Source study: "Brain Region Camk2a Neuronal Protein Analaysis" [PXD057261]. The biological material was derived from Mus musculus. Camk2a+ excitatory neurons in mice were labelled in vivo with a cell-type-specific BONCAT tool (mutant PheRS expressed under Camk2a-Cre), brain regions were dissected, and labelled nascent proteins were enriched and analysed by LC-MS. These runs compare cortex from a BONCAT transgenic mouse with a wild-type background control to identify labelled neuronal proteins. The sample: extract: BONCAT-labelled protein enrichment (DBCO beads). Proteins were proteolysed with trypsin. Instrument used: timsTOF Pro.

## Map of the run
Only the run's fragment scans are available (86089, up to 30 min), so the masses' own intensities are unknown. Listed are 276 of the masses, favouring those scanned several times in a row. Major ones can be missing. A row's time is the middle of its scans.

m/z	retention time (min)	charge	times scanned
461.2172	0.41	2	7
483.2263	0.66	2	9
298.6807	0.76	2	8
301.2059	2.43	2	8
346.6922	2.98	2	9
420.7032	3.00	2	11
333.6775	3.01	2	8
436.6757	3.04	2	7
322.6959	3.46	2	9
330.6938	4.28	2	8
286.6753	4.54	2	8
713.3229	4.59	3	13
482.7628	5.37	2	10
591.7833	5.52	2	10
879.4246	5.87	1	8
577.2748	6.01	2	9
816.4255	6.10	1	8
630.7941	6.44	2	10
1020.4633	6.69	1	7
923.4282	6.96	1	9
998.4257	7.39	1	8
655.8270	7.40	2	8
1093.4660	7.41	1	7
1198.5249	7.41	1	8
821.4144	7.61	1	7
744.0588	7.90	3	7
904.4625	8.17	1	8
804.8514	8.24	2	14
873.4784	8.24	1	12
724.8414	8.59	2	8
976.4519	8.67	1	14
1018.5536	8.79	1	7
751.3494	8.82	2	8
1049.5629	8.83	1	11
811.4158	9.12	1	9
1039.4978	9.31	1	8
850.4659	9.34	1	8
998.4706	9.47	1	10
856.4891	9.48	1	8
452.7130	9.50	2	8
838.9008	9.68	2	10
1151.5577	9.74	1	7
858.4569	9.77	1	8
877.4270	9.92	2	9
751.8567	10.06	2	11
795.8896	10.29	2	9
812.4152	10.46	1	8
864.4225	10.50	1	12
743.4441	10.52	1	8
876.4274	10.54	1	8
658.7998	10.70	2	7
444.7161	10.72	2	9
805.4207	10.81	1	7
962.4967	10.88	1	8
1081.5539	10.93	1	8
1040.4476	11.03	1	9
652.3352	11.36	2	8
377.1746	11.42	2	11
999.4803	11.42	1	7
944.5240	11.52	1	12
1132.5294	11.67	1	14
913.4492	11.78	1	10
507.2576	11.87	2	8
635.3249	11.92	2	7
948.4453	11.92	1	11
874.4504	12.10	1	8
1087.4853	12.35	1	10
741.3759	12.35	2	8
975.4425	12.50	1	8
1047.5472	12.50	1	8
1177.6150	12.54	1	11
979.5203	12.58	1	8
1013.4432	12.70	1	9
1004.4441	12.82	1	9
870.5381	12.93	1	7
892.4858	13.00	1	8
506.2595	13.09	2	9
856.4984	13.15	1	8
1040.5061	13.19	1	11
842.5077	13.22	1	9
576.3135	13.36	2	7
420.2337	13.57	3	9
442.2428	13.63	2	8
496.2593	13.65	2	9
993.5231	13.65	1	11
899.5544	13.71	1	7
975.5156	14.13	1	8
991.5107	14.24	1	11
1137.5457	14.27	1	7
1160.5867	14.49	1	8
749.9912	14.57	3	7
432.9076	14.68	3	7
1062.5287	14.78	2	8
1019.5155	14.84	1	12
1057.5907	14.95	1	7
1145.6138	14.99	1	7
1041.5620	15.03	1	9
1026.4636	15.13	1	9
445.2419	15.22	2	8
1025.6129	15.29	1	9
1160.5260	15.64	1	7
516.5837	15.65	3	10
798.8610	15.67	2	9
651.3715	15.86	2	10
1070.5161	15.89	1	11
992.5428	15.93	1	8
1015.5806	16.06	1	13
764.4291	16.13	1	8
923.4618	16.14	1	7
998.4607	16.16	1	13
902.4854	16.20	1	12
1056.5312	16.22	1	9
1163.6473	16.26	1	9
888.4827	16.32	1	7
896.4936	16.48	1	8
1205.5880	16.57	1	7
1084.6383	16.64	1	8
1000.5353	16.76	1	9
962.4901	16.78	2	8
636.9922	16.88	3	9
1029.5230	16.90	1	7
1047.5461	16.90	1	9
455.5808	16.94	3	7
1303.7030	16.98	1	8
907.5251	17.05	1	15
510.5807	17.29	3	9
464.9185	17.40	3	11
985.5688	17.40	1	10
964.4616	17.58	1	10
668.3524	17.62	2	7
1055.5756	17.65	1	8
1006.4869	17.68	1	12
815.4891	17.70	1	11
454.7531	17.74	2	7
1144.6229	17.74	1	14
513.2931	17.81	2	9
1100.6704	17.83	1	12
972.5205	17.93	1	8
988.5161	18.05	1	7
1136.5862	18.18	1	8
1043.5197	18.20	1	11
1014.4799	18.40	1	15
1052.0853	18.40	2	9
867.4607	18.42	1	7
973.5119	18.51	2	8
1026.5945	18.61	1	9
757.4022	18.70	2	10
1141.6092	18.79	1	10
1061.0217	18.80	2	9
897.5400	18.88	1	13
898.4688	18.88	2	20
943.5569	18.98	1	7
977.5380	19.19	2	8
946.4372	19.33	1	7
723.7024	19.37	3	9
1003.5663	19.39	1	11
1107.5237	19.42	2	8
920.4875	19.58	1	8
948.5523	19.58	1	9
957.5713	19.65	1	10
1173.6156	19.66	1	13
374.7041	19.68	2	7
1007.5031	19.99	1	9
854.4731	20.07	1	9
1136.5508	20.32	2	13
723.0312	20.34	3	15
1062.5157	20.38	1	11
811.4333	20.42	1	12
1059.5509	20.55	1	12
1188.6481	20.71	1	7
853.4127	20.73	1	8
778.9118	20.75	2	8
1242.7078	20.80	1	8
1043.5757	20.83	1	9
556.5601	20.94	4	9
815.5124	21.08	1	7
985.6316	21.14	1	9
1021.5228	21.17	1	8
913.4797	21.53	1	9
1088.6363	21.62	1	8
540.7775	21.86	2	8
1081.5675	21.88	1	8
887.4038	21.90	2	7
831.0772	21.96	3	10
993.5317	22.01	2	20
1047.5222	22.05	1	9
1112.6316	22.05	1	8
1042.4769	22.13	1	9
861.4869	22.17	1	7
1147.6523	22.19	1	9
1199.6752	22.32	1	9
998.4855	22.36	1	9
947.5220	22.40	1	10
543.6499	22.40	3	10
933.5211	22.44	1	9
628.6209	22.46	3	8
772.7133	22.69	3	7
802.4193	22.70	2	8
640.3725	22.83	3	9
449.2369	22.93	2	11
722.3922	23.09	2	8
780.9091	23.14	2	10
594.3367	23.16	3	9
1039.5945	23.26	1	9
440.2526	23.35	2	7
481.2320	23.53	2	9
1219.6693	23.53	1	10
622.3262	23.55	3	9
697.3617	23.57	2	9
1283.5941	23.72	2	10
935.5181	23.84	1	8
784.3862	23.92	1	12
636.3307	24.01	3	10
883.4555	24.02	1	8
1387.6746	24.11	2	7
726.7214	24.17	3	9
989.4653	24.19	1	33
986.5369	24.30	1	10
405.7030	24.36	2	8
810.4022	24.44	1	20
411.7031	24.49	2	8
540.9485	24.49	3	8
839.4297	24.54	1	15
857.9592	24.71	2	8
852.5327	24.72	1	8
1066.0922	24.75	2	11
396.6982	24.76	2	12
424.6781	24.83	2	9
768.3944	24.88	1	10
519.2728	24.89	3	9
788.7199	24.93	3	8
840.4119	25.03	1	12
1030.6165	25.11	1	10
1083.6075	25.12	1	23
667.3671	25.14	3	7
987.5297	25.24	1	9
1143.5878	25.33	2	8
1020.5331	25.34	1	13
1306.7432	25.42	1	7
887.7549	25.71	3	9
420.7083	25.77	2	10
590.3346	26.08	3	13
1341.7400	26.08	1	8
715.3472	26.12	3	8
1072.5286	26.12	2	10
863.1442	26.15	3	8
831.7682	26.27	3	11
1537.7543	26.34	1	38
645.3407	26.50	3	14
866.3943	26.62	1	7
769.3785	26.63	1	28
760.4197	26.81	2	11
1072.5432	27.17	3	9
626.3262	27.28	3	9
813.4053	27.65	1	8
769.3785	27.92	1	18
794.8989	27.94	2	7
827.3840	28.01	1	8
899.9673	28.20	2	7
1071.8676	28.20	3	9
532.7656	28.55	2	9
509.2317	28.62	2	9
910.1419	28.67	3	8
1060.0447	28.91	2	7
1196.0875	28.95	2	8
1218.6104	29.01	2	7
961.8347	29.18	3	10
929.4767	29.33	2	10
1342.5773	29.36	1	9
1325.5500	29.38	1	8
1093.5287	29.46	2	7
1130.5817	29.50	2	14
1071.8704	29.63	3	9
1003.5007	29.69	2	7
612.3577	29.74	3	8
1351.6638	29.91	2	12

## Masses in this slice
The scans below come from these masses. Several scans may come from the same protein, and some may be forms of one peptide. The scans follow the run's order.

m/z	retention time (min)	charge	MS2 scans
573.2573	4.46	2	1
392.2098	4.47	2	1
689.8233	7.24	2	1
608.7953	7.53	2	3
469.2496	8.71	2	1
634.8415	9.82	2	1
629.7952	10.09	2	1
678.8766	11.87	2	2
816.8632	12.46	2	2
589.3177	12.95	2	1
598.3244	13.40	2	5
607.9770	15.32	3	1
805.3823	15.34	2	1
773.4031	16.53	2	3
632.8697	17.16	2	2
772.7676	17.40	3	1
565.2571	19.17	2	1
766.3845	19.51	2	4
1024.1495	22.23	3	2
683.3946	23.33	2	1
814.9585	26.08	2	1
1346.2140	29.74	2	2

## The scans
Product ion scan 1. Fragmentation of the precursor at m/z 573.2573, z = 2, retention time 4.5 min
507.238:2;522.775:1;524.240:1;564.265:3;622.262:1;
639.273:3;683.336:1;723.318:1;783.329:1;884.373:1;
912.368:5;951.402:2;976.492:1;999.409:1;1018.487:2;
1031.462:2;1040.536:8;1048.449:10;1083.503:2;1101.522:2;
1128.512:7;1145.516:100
Peak identities: 507.24 [y5], 622.26 [y6], 723.32 [y7], 951.40 [y9], 1048.45 [y10], 524.24 [b5], 639.27 [b6], 783.33 [b8], 912.37 [b9], 999.41 [b10], 884.37 [a9]
Proposed peptide: PPNNTDGSESK (0.99)

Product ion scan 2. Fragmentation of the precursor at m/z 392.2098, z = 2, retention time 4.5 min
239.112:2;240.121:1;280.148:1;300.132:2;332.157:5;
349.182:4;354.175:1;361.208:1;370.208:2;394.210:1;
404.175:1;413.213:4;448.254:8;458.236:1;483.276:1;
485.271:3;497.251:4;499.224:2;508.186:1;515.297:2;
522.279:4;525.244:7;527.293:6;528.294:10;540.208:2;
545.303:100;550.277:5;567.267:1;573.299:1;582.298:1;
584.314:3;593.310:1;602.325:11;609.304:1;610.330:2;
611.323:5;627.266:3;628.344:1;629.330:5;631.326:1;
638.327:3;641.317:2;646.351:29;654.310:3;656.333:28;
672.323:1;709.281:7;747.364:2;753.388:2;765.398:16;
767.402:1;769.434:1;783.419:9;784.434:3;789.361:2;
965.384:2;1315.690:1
Peak identities: 349.18 [y3], 448.25 [y4], 545.30 [y5], 646.35 [y6], 239.11 [b2], 609.30 [b6], 332.16 [y3-NH3], 527.29 [y5-H2O], 628.34 [y6-H2O], 629.33 [y6-NH3]
Proposed peptide: HTPVSSR (0.99)

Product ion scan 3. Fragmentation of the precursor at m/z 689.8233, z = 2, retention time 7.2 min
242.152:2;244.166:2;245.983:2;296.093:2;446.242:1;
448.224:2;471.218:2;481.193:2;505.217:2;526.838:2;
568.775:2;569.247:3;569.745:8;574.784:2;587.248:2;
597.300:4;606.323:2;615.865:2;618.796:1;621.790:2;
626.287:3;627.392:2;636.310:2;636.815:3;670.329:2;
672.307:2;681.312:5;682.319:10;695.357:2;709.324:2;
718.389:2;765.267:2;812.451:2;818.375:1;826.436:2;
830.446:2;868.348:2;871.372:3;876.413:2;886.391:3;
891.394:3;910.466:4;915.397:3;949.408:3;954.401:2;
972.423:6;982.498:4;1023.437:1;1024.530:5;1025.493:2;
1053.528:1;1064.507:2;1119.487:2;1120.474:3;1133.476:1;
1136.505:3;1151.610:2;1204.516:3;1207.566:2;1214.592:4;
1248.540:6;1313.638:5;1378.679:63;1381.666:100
Peak identities: 244.17 [y2], 886.39 [y7], 569.25 [y9^2+], 242.15 [b2], 972.42 [b8], 1119.49 [y9-H2O], 1120.47 [y9-NH3], 1248.54 [y10-NH3], 868.35 [b7-NH3], 954.40 [b8-H2O], 681.31 [p-NH3^2+]
Proposed peptide: IQHNNDYSYPK (0.90)

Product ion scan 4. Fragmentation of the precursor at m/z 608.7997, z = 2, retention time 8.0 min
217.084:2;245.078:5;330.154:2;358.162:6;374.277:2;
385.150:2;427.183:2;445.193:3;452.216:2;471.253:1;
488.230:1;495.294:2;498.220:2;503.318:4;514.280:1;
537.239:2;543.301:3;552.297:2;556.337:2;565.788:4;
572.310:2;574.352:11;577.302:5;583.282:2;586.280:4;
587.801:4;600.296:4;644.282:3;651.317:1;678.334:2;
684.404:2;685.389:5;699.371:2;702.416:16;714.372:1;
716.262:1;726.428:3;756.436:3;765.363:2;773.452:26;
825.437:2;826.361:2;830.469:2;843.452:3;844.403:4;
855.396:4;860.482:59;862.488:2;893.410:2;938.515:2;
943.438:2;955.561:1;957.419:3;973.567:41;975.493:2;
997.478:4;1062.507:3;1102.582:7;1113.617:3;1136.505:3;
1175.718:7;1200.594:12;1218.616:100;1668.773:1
Peak identities: 716.26 [b6], 957.42 [b8], 893.41 [b8-CH4SO], 600.30 [p-NH3^2+]
Proposed peptide: SQEM(+15.99)HSLQLK (0.60) / anything else (0.40)
Looks chimeric with: DELSAQAEVKK [z=2] - 245.08 [b2], 358.16 [b3], 374.28 [y3], 445.19 [b4], 503.32 [y4], 574.35 [y5], 702.42 [y6], 773.45 [y7], 860.48 [y8], 943.44 [b9], 973.57 [y9]

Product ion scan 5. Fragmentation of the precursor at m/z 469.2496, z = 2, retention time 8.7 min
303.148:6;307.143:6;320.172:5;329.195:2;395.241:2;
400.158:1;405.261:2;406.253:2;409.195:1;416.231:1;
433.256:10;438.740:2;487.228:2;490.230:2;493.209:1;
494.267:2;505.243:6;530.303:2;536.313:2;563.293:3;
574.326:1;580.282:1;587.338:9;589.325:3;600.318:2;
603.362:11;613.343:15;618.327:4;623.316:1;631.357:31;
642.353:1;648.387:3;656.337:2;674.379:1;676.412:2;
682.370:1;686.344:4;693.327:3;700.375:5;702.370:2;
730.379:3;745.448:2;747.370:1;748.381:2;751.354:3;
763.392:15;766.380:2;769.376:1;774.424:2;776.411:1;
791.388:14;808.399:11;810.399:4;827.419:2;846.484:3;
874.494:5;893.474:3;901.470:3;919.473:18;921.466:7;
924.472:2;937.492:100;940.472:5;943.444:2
Peak identities: 307.14 [y2], 505.24 [y4], 618.33 [y5], 774.42 [y6], 320.17 [b2], 433.26 [b3], 530.30 [b4], 631.36 [b5], 791.39 [b6], 487.23 [y4-H2O], 600.32 [y5-H2O], 303.15 [b2-NH3], 416.23 [b3-NH3], 613.34 [b5-H2O], 405.26 [a3], 603.36 [a5], 763.39 [a6], 937.49 [p]
Proposed peptide: YRLPTC(+57.02)K (0.99)

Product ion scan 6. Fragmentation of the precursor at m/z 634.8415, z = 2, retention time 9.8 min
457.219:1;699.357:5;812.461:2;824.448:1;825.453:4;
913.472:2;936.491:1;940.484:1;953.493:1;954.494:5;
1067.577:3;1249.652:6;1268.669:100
Peak identities: 812.46 [y7], 457.22 [b4], 940.48 [b8], 1268.67 [p]
Proposed peptide: GRQDLEIQGPR (0.60) / anything else (0.40)

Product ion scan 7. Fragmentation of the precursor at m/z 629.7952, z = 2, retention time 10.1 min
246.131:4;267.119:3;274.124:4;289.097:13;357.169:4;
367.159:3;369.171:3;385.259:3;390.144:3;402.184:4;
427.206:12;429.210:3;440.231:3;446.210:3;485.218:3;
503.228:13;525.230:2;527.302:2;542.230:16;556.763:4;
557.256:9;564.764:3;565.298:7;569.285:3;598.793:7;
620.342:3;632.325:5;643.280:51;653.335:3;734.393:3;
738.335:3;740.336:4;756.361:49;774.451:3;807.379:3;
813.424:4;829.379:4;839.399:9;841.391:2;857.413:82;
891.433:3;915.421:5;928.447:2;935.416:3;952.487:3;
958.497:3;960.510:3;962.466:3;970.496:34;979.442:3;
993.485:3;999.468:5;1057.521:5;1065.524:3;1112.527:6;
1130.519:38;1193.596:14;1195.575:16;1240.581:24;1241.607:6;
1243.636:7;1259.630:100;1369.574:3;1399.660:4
Peak identities: 427.21 [y3], 542.23 [y4], 643.28 [y5], 756.36 [y6], 857.41 [y7], 429.21 [y7^2+], 970.50 [y8], 1130.52 [y9], 289.10 [b3], 402.18 [b4], 503.23 [b5], 839.40 [y7-H2O], 952.49 [y8-H2O], 1112.53 [y9-H2O], 556.76 [y9-H2O^2+], 557.26 [y9-NH3^2+], 274.12 [int. C(+57.02)L], 446.21 [int. AC(+57.02)LT]
Proposed peptide: GAC(+57.02)LTLTDHDR (0.99)

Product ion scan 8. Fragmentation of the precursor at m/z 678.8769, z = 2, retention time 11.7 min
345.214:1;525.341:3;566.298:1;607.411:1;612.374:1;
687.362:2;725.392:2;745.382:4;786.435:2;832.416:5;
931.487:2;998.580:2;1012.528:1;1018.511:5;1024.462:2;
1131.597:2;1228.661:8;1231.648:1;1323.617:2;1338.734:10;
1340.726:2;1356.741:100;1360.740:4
Peak identities: 745.38 [y7], 832.42 [y8], 931.49 [y9], 1018.51 [y10], 1131.60 [y11], 566.30 [y11^2+], 1228.66 [y12], 525.34 [b5], 612.37 [b6], 1012.53 [b10], 1356.74 [p]
Proposed peptide: KPLSVSPSTDGLR (0.99)

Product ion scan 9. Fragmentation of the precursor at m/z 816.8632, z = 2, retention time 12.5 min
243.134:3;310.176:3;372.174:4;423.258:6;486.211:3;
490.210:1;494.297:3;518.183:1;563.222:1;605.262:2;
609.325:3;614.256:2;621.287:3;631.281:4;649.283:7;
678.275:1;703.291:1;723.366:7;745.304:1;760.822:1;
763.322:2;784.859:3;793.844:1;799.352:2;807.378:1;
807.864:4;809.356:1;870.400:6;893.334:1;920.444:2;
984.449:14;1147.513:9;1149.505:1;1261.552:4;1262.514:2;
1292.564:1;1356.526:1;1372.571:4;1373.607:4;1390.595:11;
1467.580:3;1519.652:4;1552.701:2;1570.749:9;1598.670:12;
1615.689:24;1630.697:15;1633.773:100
Peak identities: 310.18 [y2], 423.26 [y3], 494.30 [y4], 609.33 [y5], 723.37 [y6], 870.40 [y7], 984.45 [y8], 1147.51 [y9], 1261.55 [y10], 631.28 [y10^2+], 1390.60 [y11], 1519.65 [y12], 243.13 [b2], 372.17 [b3], 649.28 [b5], 763.32 [b6], 920.44 [y8-CH4SO], 1372.57 [y11-H2O], 893.33 [b7-NH3], 621.29 [a5], 807.86 [p-H2O^2+]
Proposed peptide: LEENYNM(+15.99)NDALYK (0.99)

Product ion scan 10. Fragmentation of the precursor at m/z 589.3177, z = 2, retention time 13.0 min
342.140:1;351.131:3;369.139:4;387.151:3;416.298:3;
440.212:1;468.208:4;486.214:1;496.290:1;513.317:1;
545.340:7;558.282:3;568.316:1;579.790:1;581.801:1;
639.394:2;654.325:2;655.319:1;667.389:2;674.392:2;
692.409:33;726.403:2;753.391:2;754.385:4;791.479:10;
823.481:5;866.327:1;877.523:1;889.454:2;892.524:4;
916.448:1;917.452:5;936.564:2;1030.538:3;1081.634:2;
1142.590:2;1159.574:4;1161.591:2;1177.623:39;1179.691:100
Peak identities: 416.30 [y3], 545.34 [y4], 692.41 [y5], 791.48 [y6], 892.52 [y7], 387.15 [b4], 674.39 [y5-H2O], 369.14 [b4-H2O], 468.21 [b5-H2O], 1177.62 [p]
Proposed peptide: (-18.01)-ESSTVFELKR (0.55) / anything else (0.45)

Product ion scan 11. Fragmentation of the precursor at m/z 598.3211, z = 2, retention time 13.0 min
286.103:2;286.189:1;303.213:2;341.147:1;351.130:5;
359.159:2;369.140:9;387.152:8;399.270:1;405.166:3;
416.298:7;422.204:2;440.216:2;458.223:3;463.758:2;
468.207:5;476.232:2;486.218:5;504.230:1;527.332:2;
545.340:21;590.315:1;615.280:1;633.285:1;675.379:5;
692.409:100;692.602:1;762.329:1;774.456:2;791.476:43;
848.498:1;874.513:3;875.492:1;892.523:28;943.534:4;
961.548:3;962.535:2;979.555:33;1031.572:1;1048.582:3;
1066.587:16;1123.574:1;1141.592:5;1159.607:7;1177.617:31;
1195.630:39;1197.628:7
Peak identities: 303.21 [y2], 416.30 [y3], 545.34 [y4], 692.41 [y5], 791.48 [y6], 892.52 [y7], 979.56 [y8], 1066.59 [y9], 504.23 [b5], 286.19 [y2-NH3], 399.27 [y3-NH3], 527.33 [y4-H2O], 675.38 [y5-NH3], 774.46 [y6-NH3], 874.51 [y7-H2O], 875.49 [y7-NH3], 961.55 [y8-H2O], 962.54 [y8-NH3], 1048.58 [y9-H2O], 286.10 [b3-H2O], 387.15 [b4-H2O], 486.22 [b5-H2O], 633.29 [b6-H2O], 762.33 [b7-H2O], 476.23 [a5], 1195.63 [p]
Proposed peptide: ESSTVFELKR (0.99)

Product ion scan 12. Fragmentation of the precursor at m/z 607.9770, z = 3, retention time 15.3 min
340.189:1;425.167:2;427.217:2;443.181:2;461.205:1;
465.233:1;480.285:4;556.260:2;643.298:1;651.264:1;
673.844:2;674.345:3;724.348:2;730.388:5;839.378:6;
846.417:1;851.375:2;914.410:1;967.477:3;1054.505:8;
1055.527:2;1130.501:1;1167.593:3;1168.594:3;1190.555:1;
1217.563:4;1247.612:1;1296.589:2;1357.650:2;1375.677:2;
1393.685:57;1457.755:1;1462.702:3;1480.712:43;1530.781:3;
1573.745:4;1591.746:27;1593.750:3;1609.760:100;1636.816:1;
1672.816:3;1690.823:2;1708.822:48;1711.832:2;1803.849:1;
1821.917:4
Peak identities: 480.29 [y4], 724.35 [y6], 839.38 [y7], 967.48 [y8], 1054.51 [y9], 1167.59 [y10], 1393.69 [y12], 1480.71 [y13], 1609.76 [y14], 1708.82 [y15], 1375.68 [y12-H2O], 1462.70 [y13-H2O], 1591.75 [y14-H2O], 1690.82 [y15-H2O], 846.42 [y15-NH3^2+], 1821.92 [p], 340.19 [int. PEL], 427.22 [int. SPEL], 1168.59 [y10 isotope]
Proposed peptide: IVESPELSKDEDYLGK (0.99)

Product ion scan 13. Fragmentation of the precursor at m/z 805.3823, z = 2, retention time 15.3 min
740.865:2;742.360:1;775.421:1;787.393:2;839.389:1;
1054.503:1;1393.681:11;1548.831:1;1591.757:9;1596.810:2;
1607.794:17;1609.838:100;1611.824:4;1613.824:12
Against scan 12, this peptide measures about 212.16 Da lighter. Recurring here: scan 12's y7, y9 and y12.
Peak identities: 839.39 [y7], 1054.50 [y9], 1393.68 [y12], 740.87 [y13^2+]
Proposed peptide: ESPELSKDEDYLGK (0.90)

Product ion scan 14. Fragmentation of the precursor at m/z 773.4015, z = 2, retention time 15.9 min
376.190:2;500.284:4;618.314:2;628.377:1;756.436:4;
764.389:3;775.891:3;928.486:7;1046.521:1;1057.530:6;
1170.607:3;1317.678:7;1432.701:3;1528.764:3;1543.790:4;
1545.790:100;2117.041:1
Peak identities: 500.28 [y4], 628.38 [y5], 756.44 [y6], 928.49 [y8], 1057.53 [y9], 1170.61 [y10], 1317.68 [y11], 1432.70 [y12], 376.19 [b3], 618.31 [b5], 1046.52 [b9], 764.39 [p-H2O^2+], 1545.79 [p]
Proposed peptide: LDFLEGDQKPVER (0.99)

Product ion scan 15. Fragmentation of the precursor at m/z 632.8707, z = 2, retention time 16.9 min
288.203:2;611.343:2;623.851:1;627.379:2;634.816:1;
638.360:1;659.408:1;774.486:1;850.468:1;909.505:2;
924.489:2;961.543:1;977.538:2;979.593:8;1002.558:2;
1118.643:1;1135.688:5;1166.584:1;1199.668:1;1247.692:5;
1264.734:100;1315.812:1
Peak identities: 288.20 [y2], 627.38 [y5], 979.59 [y9], 1135.69 [y10], 638.36 [b6], 977.54 [b9], 1264.73 [p]
Proposed peptide: ERPAAIPIEIR (0.90)

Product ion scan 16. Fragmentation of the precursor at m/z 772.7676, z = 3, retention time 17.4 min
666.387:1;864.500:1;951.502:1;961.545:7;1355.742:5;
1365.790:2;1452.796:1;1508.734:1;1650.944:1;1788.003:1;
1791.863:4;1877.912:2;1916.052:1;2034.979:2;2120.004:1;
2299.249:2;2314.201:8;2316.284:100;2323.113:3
Peak identities: 666.39 [y6], 864.50 [y8], 961.55 [y9], 1365.79 [y13], 1650.94 [y15], 1788.00 [y16], 1916.05 [y17], 951.50 [b8], 1355.74 [b12], 1452.80 [b13], 2316.28 [p]
Proposed peptide: SSILQHERPPPLPPTPTPVPR (0.90)

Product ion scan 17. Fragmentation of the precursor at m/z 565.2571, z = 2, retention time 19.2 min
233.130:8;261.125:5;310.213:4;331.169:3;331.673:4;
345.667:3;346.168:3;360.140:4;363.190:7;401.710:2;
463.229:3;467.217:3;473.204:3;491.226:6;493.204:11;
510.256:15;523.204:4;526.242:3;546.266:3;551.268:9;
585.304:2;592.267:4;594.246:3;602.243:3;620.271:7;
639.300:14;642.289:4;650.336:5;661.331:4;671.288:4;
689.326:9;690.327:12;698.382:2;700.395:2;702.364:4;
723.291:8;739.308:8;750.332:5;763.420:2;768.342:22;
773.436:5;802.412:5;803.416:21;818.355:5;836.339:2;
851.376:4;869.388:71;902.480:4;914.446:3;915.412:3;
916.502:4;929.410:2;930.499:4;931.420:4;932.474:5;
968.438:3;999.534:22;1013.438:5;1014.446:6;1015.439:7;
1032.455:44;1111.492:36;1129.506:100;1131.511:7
Peak identities: 363.19 [y3], 510.26 [y4], 639.30 [y5], 768.34 [y6], 869.39 [y7], 1032.46 [y8], 261.13 [b2], 750.33 [y6-H2O], 851.38 [y7-H2O], 1014.45 [y8-H2O], 1015.44 [y8-NH3], 473.20 [b4-H2O], 602.24 [b5-H2O], 836.34 [b7-H2O], 233.13 [a2], 1129.51 [p], 360.14 [int. TEE], 523.20 [int. YTEE]
Proposed peptide: PYTEEFSEK (0.99)

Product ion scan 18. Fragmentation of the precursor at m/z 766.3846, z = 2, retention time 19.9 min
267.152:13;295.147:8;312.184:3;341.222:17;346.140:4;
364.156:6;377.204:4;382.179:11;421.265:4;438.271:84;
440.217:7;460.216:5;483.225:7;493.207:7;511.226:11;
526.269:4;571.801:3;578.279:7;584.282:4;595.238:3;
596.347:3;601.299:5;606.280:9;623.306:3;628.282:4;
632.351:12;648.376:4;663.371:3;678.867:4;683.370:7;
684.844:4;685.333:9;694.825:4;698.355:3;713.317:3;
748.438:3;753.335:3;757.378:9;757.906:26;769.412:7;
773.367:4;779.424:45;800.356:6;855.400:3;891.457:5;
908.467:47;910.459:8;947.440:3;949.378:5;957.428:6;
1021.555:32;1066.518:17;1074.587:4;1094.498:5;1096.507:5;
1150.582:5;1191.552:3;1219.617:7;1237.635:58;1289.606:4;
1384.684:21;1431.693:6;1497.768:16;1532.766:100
Peak identities: 341.22 [y3], 438.27 [y4], 632.35 [y6], 779.42 [y7], 908.47 [y8], 1021.56 [y9], 1150.58 [y10], 1237.64 [y11], 1384.68 [y12], 295.15 [b2], 382.18 [b3], 511.23 [b4], 753.34 [b6], 957.43 [b8], 1094.50 [b9], 1191.55 [b10], 1219.62 [y11-H2O], 493.21 [b4-H2O], 267.15 [a2], 483.23 [a4], 757.38 [p-H2O^2+]
Proposed peptide: FFSELEFGHPPPK (0.99)

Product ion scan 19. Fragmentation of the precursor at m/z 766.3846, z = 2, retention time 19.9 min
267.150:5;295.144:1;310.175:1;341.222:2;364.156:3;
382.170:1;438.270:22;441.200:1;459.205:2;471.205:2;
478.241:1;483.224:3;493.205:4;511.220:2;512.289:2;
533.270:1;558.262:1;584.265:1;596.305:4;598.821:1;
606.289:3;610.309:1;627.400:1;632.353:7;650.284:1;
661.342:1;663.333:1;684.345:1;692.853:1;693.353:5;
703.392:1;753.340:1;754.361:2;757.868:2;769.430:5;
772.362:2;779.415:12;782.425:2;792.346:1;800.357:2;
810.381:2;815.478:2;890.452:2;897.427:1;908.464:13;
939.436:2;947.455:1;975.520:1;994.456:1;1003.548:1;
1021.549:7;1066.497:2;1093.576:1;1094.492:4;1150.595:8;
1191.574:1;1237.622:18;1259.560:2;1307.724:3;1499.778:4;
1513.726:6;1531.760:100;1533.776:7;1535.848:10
The same precursor as scan 18 and at about the same time. Shared peaks include scan 18's y3, y4, y6, y7, y8, y9, y10 and y11.
Peak identities: 341.22 [y3], 438.27 [y4], 632.35 [y6], 779.42 [y7], 908.46 [y8], 1021.55 [y9], 1150.60 [y10], 1237.62 [y11], 692.85 [y12^2+], 295.14 [b2], 382.17 [b3], 511.22 [b4], 753.34 [b6], 1094.49 [b9], 890.45 [y8-H2O], 1003.55 [y9-H2O], 610.31 [y11-H2O^2+], 684.35 [y12-NH3^2+], 493.21 [b4-H2O], 606.29 [b5-H2O], 939.44 [b8-H2O], 267.15 [a2], 483.22 [a4], 1066.50 [a9], 757.87 [p-NH3^2+], 1531.76 [p]
Proposed peptide: FFSELEFGHPPPK (0.99)

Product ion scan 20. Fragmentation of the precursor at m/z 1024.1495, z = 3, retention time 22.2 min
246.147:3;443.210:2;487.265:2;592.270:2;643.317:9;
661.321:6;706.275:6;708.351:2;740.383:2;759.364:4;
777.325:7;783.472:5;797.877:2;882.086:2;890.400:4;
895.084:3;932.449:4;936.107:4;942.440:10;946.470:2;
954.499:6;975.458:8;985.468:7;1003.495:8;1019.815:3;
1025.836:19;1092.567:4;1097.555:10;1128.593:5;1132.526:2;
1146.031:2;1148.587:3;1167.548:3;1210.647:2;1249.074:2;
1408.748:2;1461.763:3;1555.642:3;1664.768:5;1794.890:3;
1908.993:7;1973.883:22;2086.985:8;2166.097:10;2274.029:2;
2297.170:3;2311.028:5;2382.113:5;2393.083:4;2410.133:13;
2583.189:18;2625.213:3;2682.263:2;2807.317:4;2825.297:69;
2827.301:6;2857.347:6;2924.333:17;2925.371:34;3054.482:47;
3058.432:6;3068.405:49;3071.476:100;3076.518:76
Peak identities: 246.15 [y2], 759.36 [y7], 1973.88 [y19], 2086.99 [y20], 2410.13 [y23], 661.32 [b6], 1097.56 [b10], 1249.07 [b24^2+], 2825.30 [b27], 2924.33 [b28], 942.44 [y10-H2O], 2393.08 [y23-NH3], 643.32 [b6-H2O], 946.47 [b17-NH3^2+], 1003.50 [b18-H2O^2+], 2807.32 [b27-H2O]
Proposed peptide: IEPFSSPPELPDVM(+15.99)KPQDSGGSANEQAVQ (0.90)

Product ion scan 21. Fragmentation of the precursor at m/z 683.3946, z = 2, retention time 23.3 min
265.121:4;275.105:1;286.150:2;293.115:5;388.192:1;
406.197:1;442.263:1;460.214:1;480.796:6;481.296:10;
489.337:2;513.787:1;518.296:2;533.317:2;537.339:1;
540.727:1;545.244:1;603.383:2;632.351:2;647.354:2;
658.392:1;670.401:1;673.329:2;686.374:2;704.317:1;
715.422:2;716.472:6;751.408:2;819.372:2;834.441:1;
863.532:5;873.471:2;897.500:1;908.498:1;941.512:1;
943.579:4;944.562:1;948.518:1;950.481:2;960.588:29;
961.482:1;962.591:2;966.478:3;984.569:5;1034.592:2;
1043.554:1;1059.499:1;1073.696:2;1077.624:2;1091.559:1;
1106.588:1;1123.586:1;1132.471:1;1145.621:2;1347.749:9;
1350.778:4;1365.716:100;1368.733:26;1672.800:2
Peak identities: 489.34 [y4], 603.38 [y5], 716.47 [y6], 863.53 [y7], 960.59 [y8], 480.80 [y8^2+], 537.34 [y9^2+], 293.12 [b2], 406.20 [b3], 1091.56 [b9], 275.11 [b2-H2O], 388.19 [b3-H2O], 265.12 [a2], 442.26 [int. LNTL]
Proposed peptide: EYLPFLNTLKK (0.99)

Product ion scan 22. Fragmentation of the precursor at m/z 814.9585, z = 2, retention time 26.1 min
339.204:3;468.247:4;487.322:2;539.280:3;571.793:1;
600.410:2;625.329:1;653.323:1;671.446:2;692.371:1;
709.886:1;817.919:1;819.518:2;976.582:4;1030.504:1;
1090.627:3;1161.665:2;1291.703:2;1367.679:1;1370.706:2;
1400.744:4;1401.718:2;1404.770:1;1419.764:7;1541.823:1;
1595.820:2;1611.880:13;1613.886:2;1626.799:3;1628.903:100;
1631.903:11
Peak identities: 487.32 [y4], 600.41 [y5], 671.45 [y6], 976.58 [y9], 1090.63 [y10], 1161.67 [y11], 709.89 [y13^2+], 339.20 [b3], 468.25 [b4], 539.28 [b5], 653.32 [b6], 1400.74 [y13-H2O], 625.33 [a6], 1628.90 [p]
Proposed peptide: PLQEANGTFALNLLK (0.99)

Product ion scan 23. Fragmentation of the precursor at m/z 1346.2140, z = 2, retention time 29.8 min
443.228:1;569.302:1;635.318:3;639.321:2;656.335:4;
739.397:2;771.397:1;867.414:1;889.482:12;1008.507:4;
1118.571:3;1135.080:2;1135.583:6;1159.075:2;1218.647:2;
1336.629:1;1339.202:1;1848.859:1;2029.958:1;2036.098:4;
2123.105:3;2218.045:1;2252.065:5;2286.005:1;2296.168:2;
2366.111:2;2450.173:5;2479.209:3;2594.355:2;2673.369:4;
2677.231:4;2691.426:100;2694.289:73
Peak identities: 635.32 [y6], 1008.51 [y9], 1218.65 [y11], 2036.10 [y19], 2123.11 [y20], 569.30 [b5], 656.34 [b6], 1135.58 [b11]
Proposed peptide: NVNQLSPDGPLPQLPLPYINSSATR (0.90)

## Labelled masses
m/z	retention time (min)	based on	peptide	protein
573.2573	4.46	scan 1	PPNNTDGSESK	Trappc8
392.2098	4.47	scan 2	HTPVSSR	Sec23ip
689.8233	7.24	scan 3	IQHNNDYSYPK	Trappc8
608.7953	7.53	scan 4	SQEM(+15.99)HSLQLK (uncertain)	Trappc8, if the peptide is right
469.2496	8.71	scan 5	YRLPTC(+57.02)K	Sec23ip
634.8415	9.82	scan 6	GRQDLEIQGPR (uncertain)	Trappc8, if the peptide is right
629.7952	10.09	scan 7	GAC(+57.02)LTLTDHDR	Trappc8
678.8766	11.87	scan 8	KPLSVSPSTDGLR	Sorbs2 (or a close relative)
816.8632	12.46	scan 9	LEENYNM(+15.99)NDALYK	Serpinb6
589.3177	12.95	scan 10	(-18.01)-ESSTVFELKR (uncertain)	Elob, if the peptide is right
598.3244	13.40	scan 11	ESSTVFELKR	Elob
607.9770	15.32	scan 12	IVESPELSKDEDYLGK	a variant or close relative of Sec23ip
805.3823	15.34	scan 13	ESPELSKDEDYLGK	Sec23ip
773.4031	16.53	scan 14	LDFLEGDQKPVER	Ebna1bp2
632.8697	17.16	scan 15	ERPAAIPIEIR	Stk38l
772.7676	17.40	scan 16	SSILQHERPPPLPPTPTPVPR	Sorbs2 (or a close relative)
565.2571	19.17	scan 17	PYTEEFSEK	Sec23ip
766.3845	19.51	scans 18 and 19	FFSELEFGHPPPK	Sorbs2 (or a close relative)
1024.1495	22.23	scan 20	IEPFSSPPELPDVM(+15.99)KPQDSGGSANEQAVQ	Elob
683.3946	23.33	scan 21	EYLPFLNTLKK	Elp1
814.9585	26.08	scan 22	PLQEANGTFALNLLK	Serpinb6
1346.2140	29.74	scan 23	NVNQLSPDGPLPQLPLPYINSSATR	Trappc8

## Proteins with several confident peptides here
- Scans 1, 3, 7 and 23: 4 peptides of Trafficking protein particle complex 8 (Trappc8, A0A286YCX6). These scans cover residues 173-183, 309-319, 337-347 and 652-676 of its 1437 residues. Scans 4 and 6 may belong here too.
- Scans 2, 5, 12, 13 and 17: 5 peptides of SEC23-interacting protein (Sec23ip, Q6NZC7) or of its close relatives.
- Scans 8, 16, 18 and 19: 3 peptides of Isoform 2 of Sorbin and SH3 domain-containing protein 2 (Sorbs2, Q3UTJ2-2). These scans cover residues 315-335, 340-352 and 395-407 of its 1295 residues. Each could also come from a close relative.
- Scans 9 and 22: 2 peptides of Serpin B6 (Serpinb6, Q60854). These scans cover residues 3-17 and 278-290 of its 378 residues.
- Scans 11 and 20: 2 peptides of Elongin-B (Elob, P62869). These scans cover residues 20-29 and 90-118 of its 118 residues. Scan 10 may belong here too.